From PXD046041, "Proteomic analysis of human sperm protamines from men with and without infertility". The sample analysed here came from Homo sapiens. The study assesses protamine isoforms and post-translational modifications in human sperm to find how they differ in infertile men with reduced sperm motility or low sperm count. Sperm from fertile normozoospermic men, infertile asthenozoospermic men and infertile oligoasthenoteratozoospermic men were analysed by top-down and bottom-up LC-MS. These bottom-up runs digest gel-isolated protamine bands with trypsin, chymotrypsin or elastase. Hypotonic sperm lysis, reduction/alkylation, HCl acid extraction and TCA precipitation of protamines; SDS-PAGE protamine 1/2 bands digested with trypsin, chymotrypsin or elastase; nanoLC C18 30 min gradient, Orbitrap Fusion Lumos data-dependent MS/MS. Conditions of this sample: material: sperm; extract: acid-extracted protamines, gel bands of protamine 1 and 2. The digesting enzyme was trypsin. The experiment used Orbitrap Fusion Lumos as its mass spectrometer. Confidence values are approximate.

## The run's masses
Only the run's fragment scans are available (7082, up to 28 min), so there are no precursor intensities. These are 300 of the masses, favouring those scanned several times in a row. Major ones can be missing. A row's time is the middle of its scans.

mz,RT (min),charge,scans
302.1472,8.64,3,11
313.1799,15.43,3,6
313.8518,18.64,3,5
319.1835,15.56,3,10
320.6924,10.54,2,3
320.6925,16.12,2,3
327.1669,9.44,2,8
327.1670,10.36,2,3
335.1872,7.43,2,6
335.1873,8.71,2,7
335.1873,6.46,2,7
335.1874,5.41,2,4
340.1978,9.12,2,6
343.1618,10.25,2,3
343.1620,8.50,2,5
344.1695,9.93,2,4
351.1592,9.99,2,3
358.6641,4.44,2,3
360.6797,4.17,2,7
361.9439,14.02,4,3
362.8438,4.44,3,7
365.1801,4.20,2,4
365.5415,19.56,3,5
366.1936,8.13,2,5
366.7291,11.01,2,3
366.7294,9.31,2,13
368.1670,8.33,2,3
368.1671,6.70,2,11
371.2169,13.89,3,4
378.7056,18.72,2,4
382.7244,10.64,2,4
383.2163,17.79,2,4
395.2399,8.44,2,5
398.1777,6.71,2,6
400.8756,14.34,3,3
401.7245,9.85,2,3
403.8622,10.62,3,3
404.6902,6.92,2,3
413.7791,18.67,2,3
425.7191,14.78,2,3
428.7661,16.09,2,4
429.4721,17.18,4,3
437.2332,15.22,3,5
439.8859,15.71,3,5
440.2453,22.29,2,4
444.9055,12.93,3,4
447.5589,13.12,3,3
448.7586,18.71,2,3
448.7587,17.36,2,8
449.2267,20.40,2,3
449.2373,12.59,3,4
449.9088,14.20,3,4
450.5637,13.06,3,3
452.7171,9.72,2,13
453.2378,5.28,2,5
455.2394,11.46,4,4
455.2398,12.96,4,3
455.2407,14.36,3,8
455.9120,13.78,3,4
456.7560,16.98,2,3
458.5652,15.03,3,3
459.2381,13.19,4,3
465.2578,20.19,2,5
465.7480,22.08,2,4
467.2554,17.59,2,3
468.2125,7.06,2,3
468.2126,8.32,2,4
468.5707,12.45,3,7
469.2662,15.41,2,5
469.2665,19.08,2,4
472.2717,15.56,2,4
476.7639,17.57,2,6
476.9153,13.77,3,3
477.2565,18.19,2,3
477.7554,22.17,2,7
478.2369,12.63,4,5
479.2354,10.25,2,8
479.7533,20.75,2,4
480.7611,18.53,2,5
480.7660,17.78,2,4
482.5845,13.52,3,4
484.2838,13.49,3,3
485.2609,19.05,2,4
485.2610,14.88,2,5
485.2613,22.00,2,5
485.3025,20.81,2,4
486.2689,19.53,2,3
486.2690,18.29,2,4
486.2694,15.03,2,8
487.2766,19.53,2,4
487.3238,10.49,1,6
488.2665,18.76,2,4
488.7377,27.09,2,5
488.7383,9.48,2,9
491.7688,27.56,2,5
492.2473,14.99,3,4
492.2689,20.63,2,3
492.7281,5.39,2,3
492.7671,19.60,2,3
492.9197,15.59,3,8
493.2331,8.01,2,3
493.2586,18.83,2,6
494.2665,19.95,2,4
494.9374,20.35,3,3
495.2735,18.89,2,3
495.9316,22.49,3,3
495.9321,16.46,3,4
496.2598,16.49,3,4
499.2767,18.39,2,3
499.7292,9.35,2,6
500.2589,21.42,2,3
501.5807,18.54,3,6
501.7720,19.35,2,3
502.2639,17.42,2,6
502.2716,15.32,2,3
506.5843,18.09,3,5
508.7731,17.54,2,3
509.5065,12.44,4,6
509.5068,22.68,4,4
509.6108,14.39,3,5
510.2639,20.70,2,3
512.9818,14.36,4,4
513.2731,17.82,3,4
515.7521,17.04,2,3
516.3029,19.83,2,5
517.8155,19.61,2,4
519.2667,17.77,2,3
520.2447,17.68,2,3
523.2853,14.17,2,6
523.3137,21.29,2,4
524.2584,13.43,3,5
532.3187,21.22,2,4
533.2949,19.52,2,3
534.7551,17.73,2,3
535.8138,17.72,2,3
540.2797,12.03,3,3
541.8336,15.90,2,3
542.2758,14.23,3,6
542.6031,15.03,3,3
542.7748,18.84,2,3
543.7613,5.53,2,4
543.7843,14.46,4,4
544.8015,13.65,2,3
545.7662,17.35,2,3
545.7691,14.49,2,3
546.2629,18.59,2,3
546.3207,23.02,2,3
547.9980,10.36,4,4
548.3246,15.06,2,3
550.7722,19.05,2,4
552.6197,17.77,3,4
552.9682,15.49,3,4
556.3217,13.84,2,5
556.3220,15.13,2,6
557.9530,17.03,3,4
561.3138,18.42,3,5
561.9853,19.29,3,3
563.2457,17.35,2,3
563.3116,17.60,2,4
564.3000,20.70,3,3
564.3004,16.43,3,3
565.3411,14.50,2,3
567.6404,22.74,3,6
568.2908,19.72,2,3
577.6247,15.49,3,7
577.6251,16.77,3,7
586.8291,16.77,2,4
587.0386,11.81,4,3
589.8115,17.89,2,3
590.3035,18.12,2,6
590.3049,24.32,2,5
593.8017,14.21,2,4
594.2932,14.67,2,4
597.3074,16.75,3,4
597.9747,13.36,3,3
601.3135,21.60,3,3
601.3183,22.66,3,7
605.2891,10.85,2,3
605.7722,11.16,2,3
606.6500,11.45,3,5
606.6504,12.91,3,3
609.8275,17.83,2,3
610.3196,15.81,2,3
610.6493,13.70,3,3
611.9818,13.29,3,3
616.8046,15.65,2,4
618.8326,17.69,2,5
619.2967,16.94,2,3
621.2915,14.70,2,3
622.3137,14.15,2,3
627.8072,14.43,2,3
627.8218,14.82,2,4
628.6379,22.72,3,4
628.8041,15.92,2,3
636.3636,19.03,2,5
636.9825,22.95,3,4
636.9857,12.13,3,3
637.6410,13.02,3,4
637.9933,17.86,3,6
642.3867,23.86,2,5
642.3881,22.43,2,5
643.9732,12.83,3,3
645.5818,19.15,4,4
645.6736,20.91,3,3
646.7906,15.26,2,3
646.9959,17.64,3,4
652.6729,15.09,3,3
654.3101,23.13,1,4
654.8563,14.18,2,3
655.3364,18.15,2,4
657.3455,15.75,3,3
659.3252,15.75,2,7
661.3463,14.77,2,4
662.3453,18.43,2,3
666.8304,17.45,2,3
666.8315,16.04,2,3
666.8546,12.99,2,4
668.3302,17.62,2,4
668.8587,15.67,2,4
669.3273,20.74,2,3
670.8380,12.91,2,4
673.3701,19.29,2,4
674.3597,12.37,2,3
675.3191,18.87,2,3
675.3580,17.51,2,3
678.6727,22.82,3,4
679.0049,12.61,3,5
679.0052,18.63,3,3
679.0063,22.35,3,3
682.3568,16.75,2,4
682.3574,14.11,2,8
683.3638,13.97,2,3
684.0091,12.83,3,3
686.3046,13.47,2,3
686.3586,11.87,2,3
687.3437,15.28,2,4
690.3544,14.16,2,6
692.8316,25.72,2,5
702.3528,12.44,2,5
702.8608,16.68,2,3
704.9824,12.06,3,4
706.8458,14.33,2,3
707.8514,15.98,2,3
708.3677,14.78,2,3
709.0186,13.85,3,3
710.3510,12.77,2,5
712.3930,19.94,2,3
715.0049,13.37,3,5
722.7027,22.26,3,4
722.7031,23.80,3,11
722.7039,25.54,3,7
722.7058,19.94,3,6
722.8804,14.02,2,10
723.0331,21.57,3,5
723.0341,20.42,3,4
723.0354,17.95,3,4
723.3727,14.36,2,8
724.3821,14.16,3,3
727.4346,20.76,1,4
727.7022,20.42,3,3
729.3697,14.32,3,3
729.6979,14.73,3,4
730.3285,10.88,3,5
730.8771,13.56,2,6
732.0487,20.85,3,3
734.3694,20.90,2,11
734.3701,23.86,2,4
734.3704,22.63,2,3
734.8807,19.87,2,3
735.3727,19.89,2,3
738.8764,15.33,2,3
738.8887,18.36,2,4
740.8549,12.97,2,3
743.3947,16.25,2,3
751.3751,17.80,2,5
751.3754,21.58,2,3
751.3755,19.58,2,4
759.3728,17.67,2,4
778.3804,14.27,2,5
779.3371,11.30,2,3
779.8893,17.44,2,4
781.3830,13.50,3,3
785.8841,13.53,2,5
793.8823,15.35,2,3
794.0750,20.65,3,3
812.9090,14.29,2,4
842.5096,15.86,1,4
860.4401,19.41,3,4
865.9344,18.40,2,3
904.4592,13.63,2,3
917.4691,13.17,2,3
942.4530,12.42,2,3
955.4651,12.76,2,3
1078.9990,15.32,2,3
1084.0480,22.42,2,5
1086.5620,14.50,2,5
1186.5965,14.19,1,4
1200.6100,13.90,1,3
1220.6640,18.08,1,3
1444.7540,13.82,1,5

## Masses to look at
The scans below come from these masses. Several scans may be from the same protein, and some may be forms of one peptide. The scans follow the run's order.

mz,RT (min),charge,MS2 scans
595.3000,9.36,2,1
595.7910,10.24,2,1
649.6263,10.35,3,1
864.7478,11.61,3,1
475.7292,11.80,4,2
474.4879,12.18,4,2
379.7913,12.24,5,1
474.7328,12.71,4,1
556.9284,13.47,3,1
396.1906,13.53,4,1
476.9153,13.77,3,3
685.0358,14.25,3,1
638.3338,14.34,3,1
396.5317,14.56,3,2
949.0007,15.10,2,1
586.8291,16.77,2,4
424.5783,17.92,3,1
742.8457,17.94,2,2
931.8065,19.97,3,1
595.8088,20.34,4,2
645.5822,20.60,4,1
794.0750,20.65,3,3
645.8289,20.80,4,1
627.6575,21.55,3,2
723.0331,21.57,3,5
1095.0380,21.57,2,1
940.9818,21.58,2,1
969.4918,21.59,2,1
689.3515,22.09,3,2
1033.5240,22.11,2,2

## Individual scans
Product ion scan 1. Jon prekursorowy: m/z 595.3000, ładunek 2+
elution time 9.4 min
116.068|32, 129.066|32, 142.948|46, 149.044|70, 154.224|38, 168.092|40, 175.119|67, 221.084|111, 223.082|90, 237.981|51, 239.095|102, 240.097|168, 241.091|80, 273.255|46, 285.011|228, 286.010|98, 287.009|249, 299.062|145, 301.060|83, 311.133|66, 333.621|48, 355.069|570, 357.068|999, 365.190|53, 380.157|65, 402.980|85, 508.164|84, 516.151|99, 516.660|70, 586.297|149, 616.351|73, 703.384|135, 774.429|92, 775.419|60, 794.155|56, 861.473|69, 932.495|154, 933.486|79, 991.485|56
Plausible peptides: {"EQASASGAQKGR": "fairly confident, 90%"}
Source protein: Semenogelin-2 (SEMG2, Q02383)
Explained peaks:
- y1, 175.119
- b2-H2O, 240.097
- b3-H2O, 311.133
- p-H2O 2+, 586.297
- y6, 616.351
- y7, 703.384
- y8, 774.429
- y10, 932.495

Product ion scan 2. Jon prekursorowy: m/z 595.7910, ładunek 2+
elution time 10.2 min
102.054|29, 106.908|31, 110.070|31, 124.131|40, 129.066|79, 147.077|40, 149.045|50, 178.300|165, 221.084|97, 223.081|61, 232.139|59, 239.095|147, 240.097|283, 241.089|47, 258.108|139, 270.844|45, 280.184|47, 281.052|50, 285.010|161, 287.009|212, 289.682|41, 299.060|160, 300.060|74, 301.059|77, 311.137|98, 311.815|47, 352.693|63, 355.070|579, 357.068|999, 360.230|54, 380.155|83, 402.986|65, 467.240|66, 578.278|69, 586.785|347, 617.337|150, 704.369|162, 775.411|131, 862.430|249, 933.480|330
Compared with scan 1, the neutral mass is about 0.98 Da heavier. Shifted by that mass: that scan's y6 to 617.337, y7 to 704.369, y8 to 775.411, y10 to 933.480.
Plausible peptides: {"EQASASGAQ[+0.9840]KGR": "fairly confident, 95%"}
Source protein: Semenogelin-2 (SEMG2, Q02383)
Explained peaks:
- a1, 102.054
- y2, 232.139
- b2-H2O, 240.097
- b2, 258.108
- b3-H2O, 311.137
- y7 2+, 352.693
- y3, 360.230
- y10 2+, 467.240
- p-H2O 2+, 586.785
- y6, 617.337
- y7, 704.369
- y8, 775.411
- y9, 862.430
- y10, 933.480

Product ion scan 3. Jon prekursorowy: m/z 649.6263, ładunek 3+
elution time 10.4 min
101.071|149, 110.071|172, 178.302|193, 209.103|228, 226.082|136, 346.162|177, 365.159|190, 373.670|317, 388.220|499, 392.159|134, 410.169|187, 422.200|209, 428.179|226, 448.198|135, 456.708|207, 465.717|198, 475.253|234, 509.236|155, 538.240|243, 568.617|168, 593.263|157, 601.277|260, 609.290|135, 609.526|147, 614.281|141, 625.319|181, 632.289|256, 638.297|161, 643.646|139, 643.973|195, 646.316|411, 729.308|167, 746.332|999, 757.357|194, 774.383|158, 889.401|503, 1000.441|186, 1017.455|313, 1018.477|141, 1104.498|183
Plausible peptides: {"AHHGTQNPSQDQGNSPSGK": "confident, 99%"}
Source protein: Semenogelin-2 (SEMG2, Q02383)
Explained peaks:
- Q immonium, 101.071
- H immonium, 110.071
- b2, 209.103
- b3, 346.162
- b7-NH3 2+, 365.159
- b7 2+, 373.670
- y4, 388.220
- b8 2+, 422.200
- internal PSQD, 428.179
- b9-H2O 2+, 456.708
- b9 2+, 465.717
- y5, 475.253
- y10 2+, 509.236
- y12 2+, 601.277
- b6-H2O, 614.281
- b6, 632.289
- y7, 646.316
- b7-NH3, 729.308
- b7, 746.332
- y8-NH3, 757.357
- y8, 774.383
- y9, 889.401
- y10-NH3, 1000.441
- y10, 1017.455
- y11, 1104.498

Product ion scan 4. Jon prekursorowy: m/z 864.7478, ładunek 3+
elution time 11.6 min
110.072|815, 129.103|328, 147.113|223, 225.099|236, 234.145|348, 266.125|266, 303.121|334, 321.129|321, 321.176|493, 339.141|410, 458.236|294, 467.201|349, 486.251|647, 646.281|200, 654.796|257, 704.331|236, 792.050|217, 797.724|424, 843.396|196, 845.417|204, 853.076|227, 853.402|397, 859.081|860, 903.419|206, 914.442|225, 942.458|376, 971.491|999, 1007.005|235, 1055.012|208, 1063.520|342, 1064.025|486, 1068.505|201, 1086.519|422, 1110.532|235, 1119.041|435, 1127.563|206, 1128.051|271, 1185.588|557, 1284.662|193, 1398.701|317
Plausible peptides: {"NSHQNKGHYQNVVDVREEHSSK": "confident, 99%"}
Source protein: Semenogelin-2 (SEMG2, Q02383)
Explained peaks:
- H immonium, 110.072
- y1-H2O, 129.103
- y1, 147.113
- b4-H2O 2+, 225.099
- y2, 234.145
- internal HQ, 266.125
- b3-H2O, 321.129
- y3, 321.176
- b3, 339.141
- y4, 458.236
- b4, 467.201
- y8 2+, 486.251
- b11-NH3 2+, 646.281
- b11 2+, 654.796
- b12 2+, 704.331
- y20 3+, 797.724
- y14 2+, 845.417
- p-NH3 3+, 859.081
- b8, 903.419
- y16 2+, 942.458
- y8, 971.491
- y18-NH3 2+, 1055.012
- y18 2+, 1063.520
- y18 2+ iso1, 1064.025
- y9-H2O, 1068.505
- y9, 1086.519
- y19-NH3 2+, 1119.041
- y19 2+, 1127.563
- y10, 1185.588
- y11, 1284.662
- y12, 1398.701

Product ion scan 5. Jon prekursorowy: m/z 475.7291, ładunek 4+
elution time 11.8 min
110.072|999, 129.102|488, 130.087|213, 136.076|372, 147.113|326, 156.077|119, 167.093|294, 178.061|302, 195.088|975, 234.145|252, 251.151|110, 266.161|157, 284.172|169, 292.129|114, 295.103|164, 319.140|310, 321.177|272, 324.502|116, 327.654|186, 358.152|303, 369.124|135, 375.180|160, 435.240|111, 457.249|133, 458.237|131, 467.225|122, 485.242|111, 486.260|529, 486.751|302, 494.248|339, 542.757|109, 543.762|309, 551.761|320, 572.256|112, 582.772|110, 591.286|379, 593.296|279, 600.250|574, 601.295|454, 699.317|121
Plausible peptides: {"GHYQNVVDVREEH[+15.9949]SSK": "doubtful, 30%"}
Source protein: Semenogelin-2 (SEMG2, Q02383), if the peptide is right
Explained peaks:
- H immonium, 110.072
- y1-H2O, 129.102
- y1-NH3, 130.087
- Y immonium, 136.076
- y1, 147.113
- a2, 167.093
- b2, 195.088
- y2, 234.145
- internal YQ, 292.129
- y3, 321.177
- b3, 358.152
- y8-H2O 2+, 485.242
- y8 2+, 494.248
- y9-H2O 2+, 542.757
- y9 2+, 551.761
- a5, 572.256
- b5, 600.250
- y10 2+, 601.295
- b6, 699.317

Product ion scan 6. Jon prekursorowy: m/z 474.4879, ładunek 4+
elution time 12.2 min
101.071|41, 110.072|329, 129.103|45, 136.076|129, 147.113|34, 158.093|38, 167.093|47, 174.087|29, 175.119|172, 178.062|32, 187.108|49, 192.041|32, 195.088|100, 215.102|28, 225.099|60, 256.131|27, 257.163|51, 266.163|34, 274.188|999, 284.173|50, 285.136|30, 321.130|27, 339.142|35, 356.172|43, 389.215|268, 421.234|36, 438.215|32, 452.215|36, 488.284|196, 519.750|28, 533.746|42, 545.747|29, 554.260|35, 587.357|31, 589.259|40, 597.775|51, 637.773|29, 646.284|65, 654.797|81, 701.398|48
Relative to scan 4, the neutral mass is about 697.30 Da lighter. The peaks in common include that scan's b3 and b11 2+. Moved by the same mass: scan 4's y8 to 274.188 (y2 here), y9 to 389.215 (y3 here), y10 to 488.284 (y4 here), y11 to 587.357 (y5 here), y12 to 701.398 (y6 here).
Plausible peptides: {"NSHQNKGHYQNVVDVR": "confident, 99%"}
Source protein: Semenogelin-2 (SEMG2, Q02383)
Explained peaks:
- Q immonium, 101.071
- H immonium, 110.072
- Y immonium, 136.076
- y1-NH3, 158.093
- internal GH-CO, 167.093
- a2, 174.087
- y1, 175.119
- internal VD-CO, 187.108
- internal GH, 195.088
- internal VD, 215.102
- b4-H2O 2+, 225.099
- y2-NH3, 257.163
- y2, 274.188
- b3-H2O, 321.130
- b3, 339.142
- y3, 389.215
- b8 2+, 452.215
- y4, 488.284
- b9 2+, 533.746
- y5, 587.357
- b10-NH3 2+, 589.259
- b10 2+, 597.775
- b11-NH3 2+, 646.284
- b11 2+, 654.797
- y6, 701.398

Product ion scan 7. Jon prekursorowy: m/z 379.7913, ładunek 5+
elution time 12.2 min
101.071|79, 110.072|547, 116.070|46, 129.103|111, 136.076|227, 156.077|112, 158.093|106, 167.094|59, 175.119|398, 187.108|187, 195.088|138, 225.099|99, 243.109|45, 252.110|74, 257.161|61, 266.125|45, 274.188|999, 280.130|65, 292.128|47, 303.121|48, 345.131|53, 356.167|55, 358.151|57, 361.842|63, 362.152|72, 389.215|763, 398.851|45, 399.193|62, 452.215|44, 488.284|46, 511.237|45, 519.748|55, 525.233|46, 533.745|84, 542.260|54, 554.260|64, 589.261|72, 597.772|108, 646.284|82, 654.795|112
Same neutral mass as scan 6, at another charge and at about the same time. The peaks in common include scan 6's b8 2+, b9 2+, b10 2+, b11 2+, y1, y2, y3 and y4.
Plausible peptides: {"NSHQNKGHYQNVVDVR": "confident, 99%"}
Source protein: Semenogelin-2 (SEMG2, Q02383)
Explained peaks:
- Q immonium, 101.071
- H immonium, 110.072
- Y immonium, 136.076
- y1-NH3, 158.093
- internal GH-CO, 167.094
- y1, 175.119
- internal GH, 195.088
- b4-H2O 2+, 225.099
- internal QN, 243.109
- y2-NH3, 257.161
- internal HQ, 266.125
- y2, 274.188
- internal YQ, 292.128
- b9 3+, 356.167
- internal GHY, 358.151
- y3, 389.215
- b10 3+, 398.851
- b8 2+, 452.215
- y4, 488.284
- b9-NH3 2+, 525.233
- b9 2+, 533.745
- b10-NH3 2+, 589.261
- b10 2+, 597.772
- b11-NH3 2+, 646.284
- b11 2+, 654.795

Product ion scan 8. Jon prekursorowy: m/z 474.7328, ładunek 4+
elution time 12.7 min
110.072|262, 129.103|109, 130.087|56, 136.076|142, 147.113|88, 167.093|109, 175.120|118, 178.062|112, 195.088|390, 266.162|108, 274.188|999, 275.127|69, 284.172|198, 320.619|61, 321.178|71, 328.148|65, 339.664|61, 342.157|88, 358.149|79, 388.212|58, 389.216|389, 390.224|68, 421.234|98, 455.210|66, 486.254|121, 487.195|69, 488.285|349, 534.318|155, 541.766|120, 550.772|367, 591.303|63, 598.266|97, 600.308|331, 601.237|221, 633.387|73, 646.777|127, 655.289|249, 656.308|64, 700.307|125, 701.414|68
Plausible peptides: {"N[+0.9840]SHQNKGHYQNVVDVR": "doubtful, 30%", "NSHQN[+0.9840]KGHYQNVVDVR": "doubtful, 20%", "NSHQNKGHYQ[+0.9840]NVVDVR": "doubtful, 15%", "NSHQ[+0.9840]NKGHYQNVVDVR": "doubtful, 15%"}
The fragments leave the site open.
Source protein: Semenogelin-2 (SEMG2, Q02383)
Explained peaks, assuming the first:
- H immonium, 110.072
- Y immonium, 136.076
- internal GH-CO, 167.093
- y1, 175.120
- internal GH, 195.088
- y2, 274.188
- y3, 389.216
- y4, 488.285
- b10 2+, 598.266
- b11-NH3 2+, 646.777
- b11 2+, 655.289

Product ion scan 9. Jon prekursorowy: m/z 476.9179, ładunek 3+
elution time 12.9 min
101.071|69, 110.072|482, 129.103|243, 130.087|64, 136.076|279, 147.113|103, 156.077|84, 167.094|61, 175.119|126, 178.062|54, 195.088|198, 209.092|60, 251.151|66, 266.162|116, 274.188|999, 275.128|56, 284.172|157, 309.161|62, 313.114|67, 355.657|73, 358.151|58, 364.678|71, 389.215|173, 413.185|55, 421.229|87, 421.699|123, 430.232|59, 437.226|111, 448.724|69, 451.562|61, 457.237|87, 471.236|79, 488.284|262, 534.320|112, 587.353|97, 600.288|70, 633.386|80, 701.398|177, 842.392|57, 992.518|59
Compared with scan 7, this peptide measures about 466.19 Da lighter. Shared peaks include scan 7's y1, y2, y3 and y4. Shifted by that mass, divided by the ion's charge: scan 7's b10 2+ to 364.678 (b6 2+ here), b11 2+ to 421.699 (b7 2+ here).
Plausible peptides: {"NKGHYQNVVDVR": "confident, 99%"}
Source protein: Semenogelin-2 (SEMG2, Q02383)
Explained peaks:
- Q immonium, 101.071
- H immonium, 110.072
- Y immonium, 136.076
- internal GH-CO, 167.094
- y1, 175.119
- internal GH, 195.088
- y2, 274.188
- internal GHY, 358.151
- b6 2+, 364.678
- y3, 389.215
- b7-NH3 2+, 413.185
- b7 2+, 421.699
- b4, 437.226
- b8 2+, 471.236
- y4, 488.284
- y5, 587.353
- b5, 600.288
- y6, 701.398
- b7, 842.392
- y8, 992.518

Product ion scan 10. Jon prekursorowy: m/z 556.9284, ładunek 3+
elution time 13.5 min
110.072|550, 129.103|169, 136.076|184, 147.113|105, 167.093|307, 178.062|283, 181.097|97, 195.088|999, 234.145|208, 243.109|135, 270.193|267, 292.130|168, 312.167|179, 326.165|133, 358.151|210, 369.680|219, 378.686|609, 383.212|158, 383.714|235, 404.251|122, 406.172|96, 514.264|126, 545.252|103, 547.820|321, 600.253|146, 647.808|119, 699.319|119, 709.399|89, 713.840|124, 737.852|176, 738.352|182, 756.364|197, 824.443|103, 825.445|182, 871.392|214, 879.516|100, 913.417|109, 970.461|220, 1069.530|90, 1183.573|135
Plausible peptides: {"GHYQNVVDVREEHS": "confident, 99%"}
Source protein: Semenogelin-2 (SEMG2, Q02383)
Explained peaks:
- H immonium, 110.072
- Y immonium, 136.076
- a2, 167.093
- b2, 195.088
- y2, 243.109
- internal YQ, 292.130
- b3, 358.151
- y6-H2O 2+, 369.680
- y6 2+, 378.686
- internal YQN, 406.172
- internal VREE, 514.264
- b5, 600.253
- y11-NH3 2+, 647.808
- b6, 699.319
- b12 2+, 713.840
- y12 2+, 737.852
- y6-H2O, 738.352
- y6, 756.364
- y7, 871.392
- b8, 913.417
- y8, 970.461
- y9, 1069.530
- y10, 1183.573

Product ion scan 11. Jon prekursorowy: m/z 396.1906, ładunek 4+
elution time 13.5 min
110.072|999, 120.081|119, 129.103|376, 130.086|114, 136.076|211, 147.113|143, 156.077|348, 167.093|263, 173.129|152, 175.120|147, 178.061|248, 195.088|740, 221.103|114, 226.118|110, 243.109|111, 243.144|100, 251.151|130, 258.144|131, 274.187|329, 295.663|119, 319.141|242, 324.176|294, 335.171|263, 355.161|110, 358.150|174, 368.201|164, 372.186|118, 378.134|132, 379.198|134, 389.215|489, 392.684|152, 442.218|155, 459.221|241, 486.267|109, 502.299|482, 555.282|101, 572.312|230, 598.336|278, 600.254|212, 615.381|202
Against scan 10, this peptide measures about 87.03 Da lighter. Recurring here: scan 10's b2, b3 and b5. Shifted by that mass, divided by the ion's charge: that scan's y2 to 156.077 (y1 here), y6 2+ to 335.171 (y5 2+ here).
Plausible peptides: {"GHYQNVVDVREEH": "confident, 99%"}
Source protein: Semenogelin-2 (SEMG2, Q02383)
Explained peaks:
- H immonium, 110.072
- Y immonium, 136.076
- y1, 156.077
- a2, 167.093
- b2, 195.088
- y5 2+, 335.171
- b3, 358.150
- y6 2+, 392.684
- y7 2+, 442.218
- b5, 600.254

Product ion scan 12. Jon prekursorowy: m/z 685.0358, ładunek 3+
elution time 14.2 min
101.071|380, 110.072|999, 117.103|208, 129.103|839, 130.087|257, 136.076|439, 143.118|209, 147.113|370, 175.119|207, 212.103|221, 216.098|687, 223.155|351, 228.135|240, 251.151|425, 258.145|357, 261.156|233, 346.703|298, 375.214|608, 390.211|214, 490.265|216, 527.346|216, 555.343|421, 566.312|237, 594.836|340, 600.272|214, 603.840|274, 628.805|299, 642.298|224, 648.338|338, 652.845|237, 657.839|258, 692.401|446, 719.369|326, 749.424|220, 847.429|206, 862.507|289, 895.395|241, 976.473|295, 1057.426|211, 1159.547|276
Plausible peptides: {"RLWVHGLSKEQASASGAQK": "confident, 99%"}
Source protein: Semenogelin-2 (SEMG2, Q02383)
Explained peaks:
- Q immonium, 101.071
- H immonium, 110.072
- y1-H2O, 129.103
- y1-NH3, 130.087
- y1, 147.113
- internal ASG, 216.098
- y2-NH3, 258.145
- b5 2+, 346.703
- b6 2+, 375.214
- y5, 490.265
- a4, 527.346
- b4, 555.343
- b10-H2O 2+, 594.836
- b10 2+, 603.840
- y7, 648.338
- y13 2+, 652.845
- b5, 692.401
- y8, 719.369
- b6, 749.424
- y9, 847.429
- b7, 862.507
- y10, 976.473

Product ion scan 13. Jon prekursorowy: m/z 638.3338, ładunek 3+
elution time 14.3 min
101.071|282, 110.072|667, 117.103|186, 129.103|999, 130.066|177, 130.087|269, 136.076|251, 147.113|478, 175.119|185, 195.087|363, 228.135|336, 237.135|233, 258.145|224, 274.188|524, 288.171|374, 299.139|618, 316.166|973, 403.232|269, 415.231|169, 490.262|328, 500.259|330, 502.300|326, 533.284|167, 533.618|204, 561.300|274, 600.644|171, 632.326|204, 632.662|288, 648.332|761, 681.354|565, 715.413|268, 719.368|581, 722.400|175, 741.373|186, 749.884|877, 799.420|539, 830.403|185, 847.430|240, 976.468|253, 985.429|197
Compared with scan 12, the neutral mass is about 140.11 Da lighter. The peaks in common include scan 12's y1, y5, y7, y8, y9 and y10. Shifted by that mass: that scan's b4 to 415.231 (b3 here), b7 to 722.400 (b6 here).
Plausible peptides: {"LW[+15.9949]VHGLSKEQASASGAQK": "leaning, 75%"}
Source protein: Semenogelin-2 (SEMG2, Q02383), if the peptide is right
Explained peaks:
- Q immonium, 101.071
- H immonium, 110.072
- y1-H2O, 129.103
- y1-NH3, 130.087
- y1, 147.113
- internal HG, 195.087
- internal VH, 237.135
- y2-NH3, 258.145
- a2, 288.171
- b2, 316.166
- y4, 403.232
- b3, 415.231
- y5, 490.262
- y15 3+, 500.259
- y16 3+, 533.284
- y16 3+ iso1, 533.618
- y6, 561.300
- y17 3+, 600.644
- p-H2O 3+, 632.326
- p-NH3 3+, 632.662
- y7, 648.332
- y14 2+, 681.354
- y8, 719.368
- b6, 722.400
- y15-NH3 2+, 741.373
- y15 2+, 749.884
- y16 2+, 799.420
- y9-NH3, 830.403
- y9, 847.430
- y10, 976.468

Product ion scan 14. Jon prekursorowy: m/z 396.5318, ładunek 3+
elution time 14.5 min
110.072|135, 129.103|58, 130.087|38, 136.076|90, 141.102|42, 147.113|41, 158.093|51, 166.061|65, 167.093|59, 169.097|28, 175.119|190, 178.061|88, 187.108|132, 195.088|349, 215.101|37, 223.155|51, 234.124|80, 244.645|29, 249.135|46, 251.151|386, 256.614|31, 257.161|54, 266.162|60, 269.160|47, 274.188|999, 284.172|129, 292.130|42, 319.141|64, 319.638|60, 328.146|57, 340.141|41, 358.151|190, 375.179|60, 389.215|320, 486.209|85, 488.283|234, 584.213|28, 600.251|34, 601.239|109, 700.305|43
Relative to scan 9, the neutral mass is about 241.16 Da lighter. Shared peaks include scan 9's y1, y2, y3 and y4. Shifted by that mass: that scan's b7 to 601.239 (b5 here).
Plausible peptides: {"GHYQN[+0.9840]VVDVR": "fairly confident, 95%"}
Source protein: Semenogelin-2 (SEMG2, Q02383)
Explained peaks:
- H immonium, 110.072
- Y immonium, 136.076
- y1-NH3, 158.093
- a2, 167.093
- y1, 175.119
- internal N[+0.9840]V-CO, 187.108
- b2, 195.088
- internal N[+0.9840]V, 215.101
- y4 2+, 244.645
- y2-NH3, 257.161
- y2, 274.188
- internal YQ, 292.130
- b3-H2O, 340.141
- b3, 358.151
- y3, 389.215
- b4, 486.209
- y4, 488.283
- b5-NH3, 584.213
- b5, 601.239
- b6, 700.305

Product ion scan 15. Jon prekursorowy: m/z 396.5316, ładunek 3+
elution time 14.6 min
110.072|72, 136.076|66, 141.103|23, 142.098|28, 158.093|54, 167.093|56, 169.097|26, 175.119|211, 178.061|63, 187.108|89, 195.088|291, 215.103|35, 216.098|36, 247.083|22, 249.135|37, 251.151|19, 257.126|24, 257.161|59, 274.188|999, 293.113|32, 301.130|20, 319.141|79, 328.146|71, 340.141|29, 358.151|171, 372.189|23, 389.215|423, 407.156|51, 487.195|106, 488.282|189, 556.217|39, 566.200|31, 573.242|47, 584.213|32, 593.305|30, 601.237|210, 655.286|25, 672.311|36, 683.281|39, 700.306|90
The same precursor as scan 14 and at about the same time. A modification may sit on another residue here, which would move the fragments between the two sites. The peaks in common include scan 14's b2, b3, b5, b6, y1, y2, y3 and y4.
Plausible peptides: {"GHYQ[+0.9840]NVVDVR": "fairly confident, 95%"}
Source protein: Semenogelin-2 (SEMG2, Q02383)
Explained peaks:
- H immonium, 110.072
- Y immonium, 136.076
- y1-NH3, 158.093
- a2, 167.093
- y1, 175.119
- internal VD-CO, 187.108
- b2, 195.088
- internal VD, 215.103
- y2-NH3, 257.161
- y2, 274.188
- internal YQ[+0.9840], 293.113
- internal HY, 301.130
- b3-H2O, 340.141
- b3, 358.151
- y3-NH3, 372.189
- y3, 389.215
- internal YQ[+0.9840]N, 407.156
- b4, 487.195
- y4, 488.282
- a5, 573.242
- b5-NH3, 584.213
- b5, 601.237
- a6, 672.311
- b6-NH3, 683.281
- b6, 700.306

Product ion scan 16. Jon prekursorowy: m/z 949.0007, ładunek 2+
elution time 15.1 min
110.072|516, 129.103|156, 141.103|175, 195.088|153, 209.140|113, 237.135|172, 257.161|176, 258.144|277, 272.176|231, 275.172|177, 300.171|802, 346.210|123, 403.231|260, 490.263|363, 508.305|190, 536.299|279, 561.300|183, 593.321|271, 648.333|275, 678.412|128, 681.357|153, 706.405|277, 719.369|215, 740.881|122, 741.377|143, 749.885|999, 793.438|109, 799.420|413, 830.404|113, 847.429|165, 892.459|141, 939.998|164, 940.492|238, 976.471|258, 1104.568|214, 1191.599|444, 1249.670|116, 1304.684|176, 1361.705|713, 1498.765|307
Against scan 12, this peptide measures about 156.10 Da lighter. Recurring here: scan 12's y5, y7, y8, y9 and y10. Moved by the same mass: scan 12's b5 to 536.299 (b4 here), b6 to 593.321 (b5 here), b7 to 706.405 (b6 here).
Plausible peptides: {"LWVHGLSKEQASASGAQK": "confident, 99%"}
Source protein: Semenogelin-2 (SEMG2, Q02383)
Explained peaks:
- H immonium, 110.072
- y1-H2O, 129.103
- internal HG, 195.088
- internal VH-CO, 209.140
- internal VH, 237.135
- y2-H2O, 257.161
- y2-NH3, 258.144
- a2, 272.176
- y2, 275.172
- b2, 300.171
- y3, 346.210
- y4, 403.231
- y5, 490.263
- a4, 508.305
- b4, 536.299
- y6, 561.300
- b5, 593.321
- y7, 648.333
- a6, 678.412
- y14 2+, 681.357
- b6, 706.405
- y8, 719.369
- y15-H2O 2+, 740.881
- y15-NH3 2+, 741.377
- y15 2+, 749.885
- b7, 793.438
- y16 2+, 799.420
- y9-NH3, 830.404
- y9, 847.429
- y17 2+, 892.459
- p-H2O 2+, 939.998
- p-NH3 2+, 940.492
- y10, 976.471
- y11, 1104.568
- y12, 1191.599
- b11, 1249.670
- y13, 1304.684
- y14, 1361.705
- y15, 1498.765

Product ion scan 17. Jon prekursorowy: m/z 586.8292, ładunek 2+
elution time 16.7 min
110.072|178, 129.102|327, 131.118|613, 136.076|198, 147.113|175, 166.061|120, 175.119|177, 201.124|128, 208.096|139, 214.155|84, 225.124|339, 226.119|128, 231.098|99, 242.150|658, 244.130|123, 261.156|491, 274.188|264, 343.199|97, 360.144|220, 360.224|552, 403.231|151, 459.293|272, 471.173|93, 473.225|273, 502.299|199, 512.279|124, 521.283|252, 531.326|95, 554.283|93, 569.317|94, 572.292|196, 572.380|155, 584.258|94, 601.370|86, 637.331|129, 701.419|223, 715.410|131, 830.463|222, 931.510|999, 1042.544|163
Plausible peptides: {"LQTEELVVNK": "confident, 99%"}
Source protein: Semenogelin-2 (SEMG2, Q02383)
Explained peaks:
- y1-H2O, 129.102
- y1, 147.113
- a2, 214.155
- b2-NH3, 225.124
- internal TE, 231.098
- b2, 242.150
- y2-NH3, 244.130
- y2, 261.156
- b3, 343.199
- y3, 360.224
- y4, 459.293
- internal TEEL, 473.225
- y9-H2O 2+, 521.283
- y5, 572.380
- b5-NH3, 584.258
- y6, 701.419
- y7, 830.463
- y8, 931.510
- y9-NH3, 1042.544

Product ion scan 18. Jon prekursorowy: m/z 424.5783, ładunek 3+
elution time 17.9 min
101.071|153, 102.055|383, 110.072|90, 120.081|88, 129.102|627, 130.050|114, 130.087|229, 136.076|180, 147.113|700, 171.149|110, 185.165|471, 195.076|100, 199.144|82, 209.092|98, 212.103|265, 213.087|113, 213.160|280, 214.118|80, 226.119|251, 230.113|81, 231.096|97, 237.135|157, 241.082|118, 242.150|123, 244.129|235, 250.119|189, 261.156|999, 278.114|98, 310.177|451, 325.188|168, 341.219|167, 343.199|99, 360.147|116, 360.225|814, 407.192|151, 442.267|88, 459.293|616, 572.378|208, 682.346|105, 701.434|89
Compared with scan 17, the neutral mass is about 99.07 Da heavier. Shared peaks include scan 17's y1, y2, y3, y4 and y5. Shifted by that mass: scan 17's b2 to 341.219 (b3 here), b3 to 442.267 (b4 here).
Plausible peptides: {"VLQTEELVVNK": "confident, 99%"}
Source protein: Semenogelin-2 (SEMG2, Q02383)
Explained peaks:
- Q immonium, 101.071
- E immonium, 102.055
- y1-H2O, 129.102
- y1-NH3, 130.087
- y1, 147.113
- internal VV-CO, 171.149
- a2, 185.165
- internal VV, 199.144
- internal QT-H2O, 212.103
- internal TE-H2O, 213.087
- b2, 213.160
- internal VN, 214.118
- internal QT, 230.113
- internal TE, 231.096
- internal LQ, 242.150
- y2-NH3, 244.129
- y2, 261.156
- b3, 341.219
- y3-NH3, 343.199
- y3, 360.225
- b4, 442.267
- y4, 459.293
- y5, 572.378
- b6-H2O, 682.346

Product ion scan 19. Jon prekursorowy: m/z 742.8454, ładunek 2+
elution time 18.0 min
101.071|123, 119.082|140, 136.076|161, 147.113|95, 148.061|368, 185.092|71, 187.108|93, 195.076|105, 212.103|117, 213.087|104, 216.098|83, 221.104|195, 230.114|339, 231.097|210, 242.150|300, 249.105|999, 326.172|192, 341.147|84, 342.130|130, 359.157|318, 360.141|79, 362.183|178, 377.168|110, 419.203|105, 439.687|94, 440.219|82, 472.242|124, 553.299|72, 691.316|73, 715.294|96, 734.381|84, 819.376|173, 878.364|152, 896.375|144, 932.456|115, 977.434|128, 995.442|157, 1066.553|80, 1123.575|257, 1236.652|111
Plausible peptides: {"TQGGSQSSYVLQTE": "fairly confident, 90%"}
Source protein: Semenogelin-2 (SEMG2, Q02383)
Explained peaks:
- Q immonium, 101.071
- Y immonium, 136.076
- y1, 148.061
- b2-H2O, 212.103
- b2-NH3, 213.087
- internal SQ, 216.098
- b2, 230.114
- y2-H2O, 231.097
- internal LQ, 242.150
- y2, 249.105
- y3-H2O, 359.157
- y3-NH3, 360.141
- y3, 377.168
- y4-H2O, 472.242
- b8-H2O, 715.294
- b9-H2O, 878.364
- b9, 896.375
- b10-H2O, 977.434
- b10, 995.442

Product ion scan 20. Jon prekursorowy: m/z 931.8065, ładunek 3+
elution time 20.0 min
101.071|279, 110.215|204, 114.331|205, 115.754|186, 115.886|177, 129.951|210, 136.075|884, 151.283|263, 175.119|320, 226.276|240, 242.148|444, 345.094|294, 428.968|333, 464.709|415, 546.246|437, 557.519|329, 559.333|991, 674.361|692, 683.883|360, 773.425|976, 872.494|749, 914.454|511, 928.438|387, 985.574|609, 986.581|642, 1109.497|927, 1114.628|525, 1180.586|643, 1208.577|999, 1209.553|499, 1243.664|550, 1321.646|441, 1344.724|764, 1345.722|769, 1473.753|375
Plausible peptides: {"GRTQGGSQSSYVLQTEELVVN[+0.9840]KQQR": "fairly confident, 85%", "GRTQGGSQSSYVLQTEELVVNKQQ[+0.9840]R": "doubtful, 5%"}
The fragments leave the site open.
Source protein: Semenogelin-2 (SEMG2, Q02383)
Explained peaks, assuming the first:
- Q immonium, 101.071
- Y immonium, 136.075
- y1, 175.119
- internal LQ, 242.148
- b10-H2O 2+, 464.709
- b11-H2O 2+, 546.246
- y4, 559.333
- y5, 674.361
- y6, 773.425
- y7, 872.494
- b10-H2O, 928.438
- y8, 985.574
- y8 iso1, 986.581
- b11, 1109.497
- y9, 1114.628
- b12, 1208.577
- y10, 1243.664
- b13, 1321.646
- y11, 1344.724
- y11 iso1, 1345.722

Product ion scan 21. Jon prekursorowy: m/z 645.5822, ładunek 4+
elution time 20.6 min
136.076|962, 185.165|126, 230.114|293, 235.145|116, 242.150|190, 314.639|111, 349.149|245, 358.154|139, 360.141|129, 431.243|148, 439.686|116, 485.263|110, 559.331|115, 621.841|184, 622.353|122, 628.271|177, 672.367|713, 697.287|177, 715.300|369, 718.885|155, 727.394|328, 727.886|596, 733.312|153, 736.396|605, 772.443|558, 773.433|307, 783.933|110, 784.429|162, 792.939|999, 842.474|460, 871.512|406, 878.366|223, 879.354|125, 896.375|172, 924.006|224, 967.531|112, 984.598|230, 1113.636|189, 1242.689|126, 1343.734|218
Against scan 19, this peptide measures about 1094.62 Da heavier. Shared peaks include that scan's b2 and b9. Moved by the same mass: that scan's y1 to 1242.689 (y10 here), y2 to 1343.734 (y11 here).
Plausible peptides: {"TQGGSQSSYVLQTEELVVNKQQR": "confident, 99%"}
Source protein: Semenogelin-2 (SEMG2, Q02383)
Explained peaks:
- Y immonium, 136.076
- b2, 230.114
- internal LQ, 242.150
- internal TEE, 360.141
- y4, 559.331
- y10 2+, 621.841
- b7-H2O, 628.271
- y11 2+, 672.367
- b8-H2O, 715.300
- y12-H2O 2+, 727.394
- y12-NH3 2+, 727.886
- b8, 733.312
- y12 2+, 736.396
- y6, 772.443
- y13-H2O 2+, 783.933
- y13-NH3 2+, 784.429
- y13 2+, 792.939
- y14 2+, 842.474
- y7, 871.512
- b9-H2O, 878.366
- b9-NH3, 879.354
- b9, 896.375
- y15 2+, 924.006
- y16 2+, 967.531
- y8, 984.598
- y9, 1113.636
- y10, 1242.689
- y11, 1343.734

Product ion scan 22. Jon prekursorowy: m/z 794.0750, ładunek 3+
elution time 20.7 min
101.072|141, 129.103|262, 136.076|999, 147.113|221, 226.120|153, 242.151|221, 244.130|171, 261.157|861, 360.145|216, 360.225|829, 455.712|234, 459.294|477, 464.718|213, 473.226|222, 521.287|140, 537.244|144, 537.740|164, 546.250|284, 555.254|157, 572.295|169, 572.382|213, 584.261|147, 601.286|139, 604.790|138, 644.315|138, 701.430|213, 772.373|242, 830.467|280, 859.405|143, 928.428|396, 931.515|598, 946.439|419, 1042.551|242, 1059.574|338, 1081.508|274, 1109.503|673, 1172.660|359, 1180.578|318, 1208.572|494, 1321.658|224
Relative to scan 18, the neutral mass is about 1108.49 Da heavier. Recurring here: scan 18's y1, y2, y3, y4 and y5. Moved by the same mass: scan 18's b2 to 1321.658 (b13 here).
Plausible peptides: {"GRTQGGSQSSYVLQTEELVVNK": "confident, 99%"}
Source protein: Semenogelin-2 (SEMG2, Q02383)
Explained peaks:
- Q immonium, 101.072
- y1-H2O, 129.103
- Y immonium, 136.076
- y1, 147.113
- internal LQ, 242.151
- y2-NH3, 244.130
- y2, 261.157
- y3, 360.225
- y4, 459.294
- b10-H2O 2+, 464.718
- internal TEEL, 473.226
- y9-H2O 2+, 521.287
- b11-H2O 2+, 546.250
- b11 2+, 555.254
- y5, 572.382
- b12 2+, 604.790
- b7, 644.315
- b8, 772.373
- y7, 830.467
- b9, 859.405
- b10-H2O, 928.428
- y8, 931.515
- b10, 946.439
- y9-NH3, 1042.551
- y9, 1059.574
- a11, 1081.508
- b11, 1109.503
- y10, 1172.660
- a12, 1180.578
- b12, 1208.572
- b13, 1321.658

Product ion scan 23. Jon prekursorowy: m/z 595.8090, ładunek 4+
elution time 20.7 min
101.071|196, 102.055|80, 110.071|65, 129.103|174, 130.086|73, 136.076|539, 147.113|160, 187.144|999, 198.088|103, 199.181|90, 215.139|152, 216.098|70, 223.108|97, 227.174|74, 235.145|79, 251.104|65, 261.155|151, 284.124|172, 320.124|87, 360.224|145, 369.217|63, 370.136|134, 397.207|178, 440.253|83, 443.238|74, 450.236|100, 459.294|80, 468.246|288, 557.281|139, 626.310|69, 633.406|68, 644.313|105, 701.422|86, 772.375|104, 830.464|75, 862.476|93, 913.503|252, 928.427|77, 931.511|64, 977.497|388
The same neutral mass as scan 22, at another charge and at about the same time. Recurring here: that scan's b7, b8, y1, y2, y3, y4, y7 and y8.
Plausible peptides: {"GRTQGGSQSSYVLQTEELVVNK": "confident, 99%"}
Source protein: Semenogelin-2 (SEMG2, Q02383)
Explained peaks:
- Q immonium, 101.071
- E immonium, 102.055
- y1-H2O, 129.103
- y1-NH3, 130.086
- Y immonium, 136.076
- y1, 147.113
- y2, 261.155
- y3, 360.224
- b4, 443.238
- y4, 459.294
- b6, 557.281
- b7, 644.313
- y6, 701.422
- b8, 772.375
- y7, 830.464
- y8-H2O, 913.503
- b10-H2O, 928.427
- y8, 931.511

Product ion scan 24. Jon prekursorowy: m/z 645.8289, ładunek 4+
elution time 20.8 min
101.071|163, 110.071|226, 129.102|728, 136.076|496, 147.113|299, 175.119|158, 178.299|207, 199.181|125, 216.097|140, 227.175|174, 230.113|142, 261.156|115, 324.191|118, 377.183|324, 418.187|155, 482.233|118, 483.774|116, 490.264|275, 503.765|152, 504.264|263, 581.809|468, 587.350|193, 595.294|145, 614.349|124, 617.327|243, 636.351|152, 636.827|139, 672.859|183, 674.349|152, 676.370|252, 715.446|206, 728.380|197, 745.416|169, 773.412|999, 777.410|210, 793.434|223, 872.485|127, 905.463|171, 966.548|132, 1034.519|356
Plausible peptides: {"TQGGSQSSYVLQTEELVVNKQQ[+0.9840]R": "doubtful, 30%", "TQGGSQSSYVLQTEELVVN[+0.9840]KQQR": "doubtful, 30%", "TQGGSQSSYVLQTEELVVNKQ[+0.9840]QR": "doubtful, 25%"}
The fragments leave the site open.
Source protein: Semenogelin-2 (SEMG2, Q02383)
Explained peaks, assuming the first:
- Q immonium, 101.071
- Y immonium, 136.076
- y1, 175.119
- b2, 230.113
- y11 2+, 672.859
- y5, 674.349
- y12-NH3 2+, 728.380
- y6, 773.412
- y13 2+, 793.434
- y7, 872.485

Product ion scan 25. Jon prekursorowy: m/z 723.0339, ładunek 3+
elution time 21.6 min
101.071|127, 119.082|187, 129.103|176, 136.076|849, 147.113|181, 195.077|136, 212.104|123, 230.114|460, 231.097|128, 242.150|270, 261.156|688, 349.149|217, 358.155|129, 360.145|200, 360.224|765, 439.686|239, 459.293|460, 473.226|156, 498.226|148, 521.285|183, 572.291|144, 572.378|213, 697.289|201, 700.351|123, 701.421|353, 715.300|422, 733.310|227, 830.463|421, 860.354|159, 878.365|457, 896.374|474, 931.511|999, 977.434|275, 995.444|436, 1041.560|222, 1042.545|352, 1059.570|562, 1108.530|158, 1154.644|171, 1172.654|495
Compared with scan 22, this peptide measures about 213.12 Da lighter. Recurring here: that scan's y2, y3, y4, y5, y7, y8, y9 and y10. Shifted by that mass: scan 22's b10 to 733.310 (b8 here), b11 to 896.374 (b9 here), b12 to 995.444 (b10 here), b13 to 1108.530 (b11 here).
Plausible peptides: {"TQGGSQSSYVLQTEELVVNK": "confident, 99%"}
Source protein: Semenogelin-2 (SEMG2, Q02383)
Explained peaks:
- Q immonium, 101.071
- y1-H2O, 129.103
- Y immonium, 136.076
- y1, 147.113
- b2-H2O, 212.104
- b2, 230.114
- internal TE, 231.097
- internal LQ, 242.150
- y2, 261.156
- y3, 360.224
- y4, 459.293
- internal TEEL, 473.226
- y9-H2O 2+, 521.285
- y5, 572.378
- y6, 701.421
- b8-H2O, 715.300
- b8, 733.310
- y7, 830.463
- b9-H2O, 878.365
- b9, 896.374
- y8, 931.511
- b10-H2O, 977.434
- b10, 995.444
- y9-H2O, 1041.560
- y9-NH3, 1042.545
- y9, 1059.570
- b11, 1108.530
- y10-H2O, 1154.644
- y10, 1172.654

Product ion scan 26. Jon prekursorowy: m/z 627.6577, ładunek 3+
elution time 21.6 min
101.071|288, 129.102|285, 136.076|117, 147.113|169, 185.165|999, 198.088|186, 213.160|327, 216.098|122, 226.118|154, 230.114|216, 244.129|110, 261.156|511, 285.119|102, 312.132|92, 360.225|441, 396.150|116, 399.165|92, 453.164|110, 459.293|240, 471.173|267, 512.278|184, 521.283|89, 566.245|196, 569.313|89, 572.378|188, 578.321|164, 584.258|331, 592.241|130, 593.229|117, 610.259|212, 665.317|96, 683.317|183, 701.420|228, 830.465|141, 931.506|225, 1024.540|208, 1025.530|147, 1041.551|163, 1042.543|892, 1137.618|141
Relative to scan 25, this peptide measures about 286.13 Da lighter. Recurring here: that scan's y1, y2, y3, y4, y5, y6, y7 and y8.
Plausible peptides: {"GSQSSYVLQTEELVVNK": "confident, 99%"}
Source protein: Semenogelin-2 (SEMG2, Q02383)
Explained peaks:
- Q immonium, 101.071
- y1-H2O, 129.102
- Y immonium, 136.076
- y1, 147.113
- internal VL-CO, 185.165
- internal SQ-H2O, 198.088
- internal VL, 213.160
- internal SQ, 216.098
- internal QT, 230.114
- y2-NH3, 244.129
- y2, 261.156
- y3, 360.225
- y4, 459.293
- y9-H2O 2+, 521.283
- y5, 572.378
- y10-NH3 2+, 578.321
- b6-H2O, 592.241
- y6, 701.420
- y7, 830.465
- y8, 931.506
- y9-H2O, 1041.551
- y9-NH3, 1042.543

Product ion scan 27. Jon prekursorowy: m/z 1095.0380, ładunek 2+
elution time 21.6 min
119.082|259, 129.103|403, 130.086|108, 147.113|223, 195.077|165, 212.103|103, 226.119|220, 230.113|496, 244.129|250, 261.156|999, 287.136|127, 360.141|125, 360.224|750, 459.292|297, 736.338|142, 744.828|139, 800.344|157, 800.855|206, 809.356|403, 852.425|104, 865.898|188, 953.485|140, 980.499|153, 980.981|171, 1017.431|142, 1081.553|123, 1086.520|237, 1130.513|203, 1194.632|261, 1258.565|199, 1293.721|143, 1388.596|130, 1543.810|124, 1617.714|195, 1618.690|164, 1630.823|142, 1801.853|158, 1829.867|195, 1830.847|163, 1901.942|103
Relative to scan 25, this peptide measures about 21.98 Da heavier. Recurring here: that scan's b2, y1, y2, y3 and y4. Moved by the same mass: that scan's y8 to 953.485, y9 to 1081.553, y10 to 1194.632.
Plausible peptides: {"TQGGSQSSYVLQTEELVVNK with a sodium ion in place of a proton (+21.982 Da); the site is not settled": "fairly confident, 90%"}
Source protein: Semenogelin-2 (SEMG2, Q02383)
Explained peaks:
- y1-H2O, 129.103
- y1-NH3, 130.086
- y1, 147.113
- b2-H2O, 212.103
- b2, 230.113
- y2-NH3, 244.129
- y2, 261.156
- b3, 287.136
- y3, 360.224
- y4, 459.292
- y8, 953.485
- y18 2+, 980.499
- y9, 1081.553
- p-NH3 2+, 1086.520
- y10, 1194.632
- y11, 1293.721
- y13, 1543.810
- b15, 1617.714
- y14, 1630.823
- a17, 1801.853
- b17, 1829.867

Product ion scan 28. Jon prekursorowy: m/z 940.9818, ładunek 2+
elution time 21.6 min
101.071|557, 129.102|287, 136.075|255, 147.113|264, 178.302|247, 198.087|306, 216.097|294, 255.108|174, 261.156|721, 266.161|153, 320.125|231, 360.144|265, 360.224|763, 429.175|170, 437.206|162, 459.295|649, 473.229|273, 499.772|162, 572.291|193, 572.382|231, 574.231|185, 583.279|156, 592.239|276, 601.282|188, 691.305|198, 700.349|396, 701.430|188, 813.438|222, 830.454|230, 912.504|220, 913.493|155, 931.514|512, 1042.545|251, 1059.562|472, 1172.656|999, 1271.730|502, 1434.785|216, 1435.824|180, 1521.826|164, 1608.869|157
The same neutral mass as scan 26, at another charge and at about the same time. Shared peaks include that scan's y1, y2, y3, y4, y5, y6, y7 and y8.
Plausible peptides: {"GSQSSYVLQTEELVVNK": "confident, 99%"}
Source protein: Semenogelin-2 (SEMG2, Q02383)
Explained peaks:
- Q immonium, 101.071
- y1-H2O, 129.102
- Y immonium, 136.075
- y1, 147.113
- internal SQ-H2O, 198.087
- internal SQ, 216.097
- b3-H2O, 255.108
- y2, 261.156
- internal TEE, 360.144
- y3, 360.224
- b5-H2O, 429.175
- internal SSYV, 437.206
- y4, 459.295
- internal TEEL, 473.229
- y5, 572.382
- b6-H2O, 592.239
- b7-H2O, 691.305
- y6, 701.430
- y7-NH3, 813.438
- y7, 830.454
- y8-H2O, 913.493
- y8, 931.514
- y9-NH3, 1042.545
- y9, 1059.562
- y10, 1172.656
- y11, 1271.730
- y12, 1434.785
- y13, 1521.826
- y14, 1608.869

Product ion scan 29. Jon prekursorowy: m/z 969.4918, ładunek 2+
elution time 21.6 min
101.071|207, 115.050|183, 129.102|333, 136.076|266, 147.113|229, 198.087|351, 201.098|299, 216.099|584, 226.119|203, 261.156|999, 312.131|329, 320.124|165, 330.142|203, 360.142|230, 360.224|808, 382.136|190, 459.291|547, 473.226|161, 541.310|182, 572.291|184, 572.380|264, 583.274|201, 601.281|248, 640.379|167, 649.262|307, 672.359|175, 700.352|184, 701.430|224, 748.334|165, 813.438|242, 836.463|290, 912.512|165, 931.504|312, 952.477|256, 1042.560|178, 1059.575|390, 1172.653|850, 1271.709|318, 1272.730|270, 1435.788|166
Relative to scan 26, this peptide measures about 57.02 Da heavier. Shared peaks include that scan's y1, y2, y3, y4, y5, y6 and y8.
Plausible peptides: {"GGSQSSYVLQTEELVVNK": "confident, 99%"}
Source protein: Semenogelin-2 (SEMG2, Q02383)
Explained peaks:
- Q immonium, 101.071
- b2, 115.050
- y1-H2O, 129.102
- Y immonium, 136.076
- y1, 147.113
- internal SQ-H2O, 198.087
- internal SQ, 216.099
- y2, 261.156
- b4-H2O, 312.131
- b4, 330.142
- internal TEE, 360.142
- y3, 360.224
- y4, 459.291
- internal TEEL, 473.226
- y5, 572.380
- b7-H2O, 649.262
- y6, 701.430
- b8-H2O, 748.334
- y7-NH3, 813.438
- y8, 931.504
- y9-NH3, 1042.560
- y9, 1059.575
- y10, 1172.653
- y11, 1271.709

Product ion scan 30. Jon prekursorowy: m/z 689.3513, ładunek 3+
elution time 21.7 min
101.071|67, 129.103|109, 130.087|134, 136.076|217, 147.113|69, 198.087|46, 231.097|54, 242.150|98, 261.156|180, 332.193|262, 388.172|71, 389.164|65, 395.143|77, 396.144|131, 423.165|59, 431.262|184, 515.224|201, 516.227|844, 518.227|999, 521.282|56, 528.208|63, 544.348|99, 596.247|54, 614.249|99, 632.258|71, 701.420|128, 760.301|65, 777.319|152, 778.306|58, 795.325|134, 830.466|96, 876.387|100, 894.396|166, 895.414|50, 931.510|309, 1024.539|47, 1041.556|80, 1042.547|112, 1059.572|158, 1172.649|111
Relative to scan 25, the neutral mass is about 101.05 Da lighter. Recurring here: that scan's y1, y2, y6, y7, y8, y9 and y10. Shifted by that mass: that scan's b8 to 632.258 (b7 here), b9 to 795.325 (b8 here), b10 to 894.396 (b9 here).
Plausible peptides: {"QGGSQSSYVLQTEELVVNK": "confident, 99%"}
Source protein: Semenogelin-2 (SEMG2, Q02383)
Explained peaks:
- a1, 101.071
- y1-H2O, 129.103
- y1-NH3, 130.087
- Y immonium, 136.076
- y1, 147.113
- internal TE, 231.097
- internal LQ, 242.150
- y2, 261.156
- y9-H2O 2+, 521.282
- b6-NH3, 528.208
- b7-H2O, 614.249
- b7, 632.258
- y6, 701.420
- b8-H2O, 777.319
- b8-NH3, 778.306
- b8, 795.325
- y7, 830.466
- b9-H2O, 876.387
- b9, 894.396
- y8, 931.510
- y9-H2O, 1041.556
- y9-NH3, 1042.547
- y9, 1059.572
- y10, 1172.649

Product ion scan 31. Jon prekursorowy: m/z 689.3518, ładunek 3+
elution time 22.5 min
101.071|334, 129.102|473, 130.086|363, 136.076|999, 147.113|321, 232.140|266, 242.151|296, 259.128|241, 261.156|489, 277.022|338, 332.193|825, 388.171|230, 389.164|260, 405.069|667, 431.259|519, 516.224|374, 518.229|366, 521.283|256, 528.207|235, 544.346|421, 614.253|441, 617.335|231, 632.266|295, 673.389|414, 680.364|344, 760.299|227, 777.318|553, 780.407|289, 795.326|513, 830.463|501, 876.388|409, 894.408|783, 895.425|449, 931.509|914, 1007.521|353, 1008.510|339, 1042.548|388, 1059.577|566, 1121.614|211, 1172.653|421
The same precursor as scan 30. Shared peaks include that scan's b7, b8, y1, y2, y7, y8, y9 and y10.
Plausible peptides: {"QGGSQSSYVLQTEELVVNK": "fairly confident, 90%"}
Source protein: Semenogelin-2 (SEMG2, Q02383)
Explained peaks:
- a1, 101.071
- y1-H2O, 129.102
- y1-NH3, 130.086
- Y immonium, 136.076
- y1, 147.113
- internal LQ, 242.151
- y2, 261.156
- y9-H2O 2+, 521.283
- b6-NH3, 528.207
- b7-H2O, 614.253
- b7, 632.266
- b8-H2O, 777.318
- b8, 795.326
- y7, 830.463
- b9-H2O, 876.388
- y8, 931.509
- y9-NH3, 1042.548
- y9, 1059.577
- y10, 1172.653

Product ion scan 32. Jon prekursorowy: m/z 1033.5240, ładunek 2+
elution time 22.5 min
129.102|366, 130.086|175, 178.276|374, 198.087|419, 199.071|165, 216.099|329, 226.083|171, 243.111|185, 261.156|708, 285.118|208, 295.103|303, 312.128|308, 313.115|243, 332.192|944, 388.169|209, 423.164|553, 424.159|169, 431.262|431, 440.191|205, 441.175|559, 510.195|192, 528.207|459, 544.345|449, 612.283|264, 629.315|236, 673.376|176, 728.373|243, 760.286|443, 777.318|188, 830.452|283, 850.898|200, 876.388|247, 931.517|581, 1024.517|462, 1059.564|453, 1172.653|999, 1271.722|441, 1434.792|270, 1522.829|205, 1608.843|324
The same neutral mass as scan 31, in a different charge state and at about the same time. Recurring here: scan 31's y2, y7, y8, y9 and y10.
Plausible peptides: {"QGGSQSSYVLQTEELVVNK": "confident, 99%"}
Source protein: Semenogelin-2 (SEMG2, Q02383)
Explained peaks:
- y1-H2O, 129.102
- y1-NH3, 130.086
- internal SQ-H2O, 198.087
- internal SQ, 216.099
- b3-NH3, 226.083
- b3, 243.111
- y2, 261.156
- b4-H2O, 312.128
- b4-NH3, 313.115
- b5-H2O, 440.191
- b5-NH3, 441.175
- b6-NH3, 528.207
- b8-H2O, 777.318
- y7, 830.452
- b9-H2O, 876.388
- y8, 931.517
- p-H2O 2+, 1024.517
- y9, 1059.564
- y10, 1172.653
- y11, 1271.722
- y12, 1434.792
- y14, 1608.843

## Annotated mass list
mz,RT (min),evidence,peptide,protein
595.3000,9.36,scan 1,EQASASGAQKGR,SEMG2
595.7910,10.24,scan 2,EQASASGAQ[+0.9840]KGR,SEMG2
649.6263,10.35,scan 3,AHHGTQNPSQDQGNSPSGK,SEMG2
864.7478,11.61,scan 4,NSHQNKGHYQNVVDVREEHSSK,SEMG2
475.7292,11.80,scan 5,GHYQNVVDVREEH[+15.9949]SSK (only a guess),"SEMG2, if the peptide is right"
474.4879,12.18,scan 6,NSHQNKGHYQNVVDVR,SEMG2
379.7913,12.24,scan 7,NSHQNKGHYQNVVDVR,SEMG2
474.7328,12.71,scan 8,N[+0.9840]SHQNKGHYQNVVDVR (site uncertain),SEMG2
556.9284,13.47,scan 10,GHYQNVVDVREEHS,SEMG2
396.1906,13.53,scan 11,GHYQNVVDVREEH,SEMG2
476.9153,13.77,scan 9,NKGHYQNVVDVR,SEMG2
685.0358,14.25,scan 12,RLWVHGLSKEQASASGAQK,SEMG2
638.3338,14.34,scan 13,LW[+15.9949]VHGLSKEQASASGAQK (uncertain),"SEMG2, if the peptide is right"
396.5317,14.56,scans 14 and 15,GHYQ[+0.9840]NVVDVR,SEMG2
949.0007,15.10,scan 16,LWVHGLSKEQASASGAQK,SEMG2
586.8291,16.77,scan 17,LQTEELVVNK,SEMG2
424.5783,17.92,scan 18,VLQTEELVVNK,SEMG2
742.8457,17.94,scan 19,TQGGSQSSYVLQTE,SEMG2
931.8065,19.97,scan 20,GRTQGGSQSSYVLQTEELVVN[+0.9840]KQQR (site uncertain),SEMG2
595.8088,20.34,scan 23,GRTQGGSQSSYVLQTEELVVNK,SEMG2
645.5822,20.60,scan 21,TQGGSQSSYVLQTEELVVNKQQR,SEMG2
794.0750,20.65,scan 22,GRTQGGSQSSYVLQTEELVVNK,SEMG2
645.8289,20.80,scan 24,TQGGSQSSYVLQTEELVVNKQQ[+0.9840]R (site uncertain),SEMG2
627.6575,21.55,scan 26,GSQSSYVLQTEELVVNK,SEMG2
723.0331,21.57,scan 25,TQGGSQSSYVLQTEELVVNK,SEMG2
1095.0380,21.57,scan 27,"TQGGSQSSYVLQTEELVVNK plus a sodium ion in place of a proton (+21.982 Da), site not determined",SEMG2
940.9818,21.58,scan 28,GSQSSYVLQTEELVVNK,SEMG2
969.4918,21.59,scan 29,GGSQSSYVLQTEELVVNK,SEMG2
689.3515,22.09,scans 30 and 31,QGGSQSSYVLQTEELVVNK,SEMG2
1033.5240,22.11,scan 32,QGGSQSSYVLQTEELVVNK,SEMG2

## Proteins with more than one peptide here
- Scans 1, 2, 3, 4, 6, 7, 8, 9, 10, 11, 12, 14, 15, 16, 17, 18, 19, 20, 21, 22, 23, 24, 25, 26, 27, 28, 29, 30, 31 and 32: 20 peptides of Semenogelin-2 (SEMG2, Q02383). These scans cover residues 135-153, 165-208 and 212-233 of its 582 residues. Scans 5 and 13 may belong here too.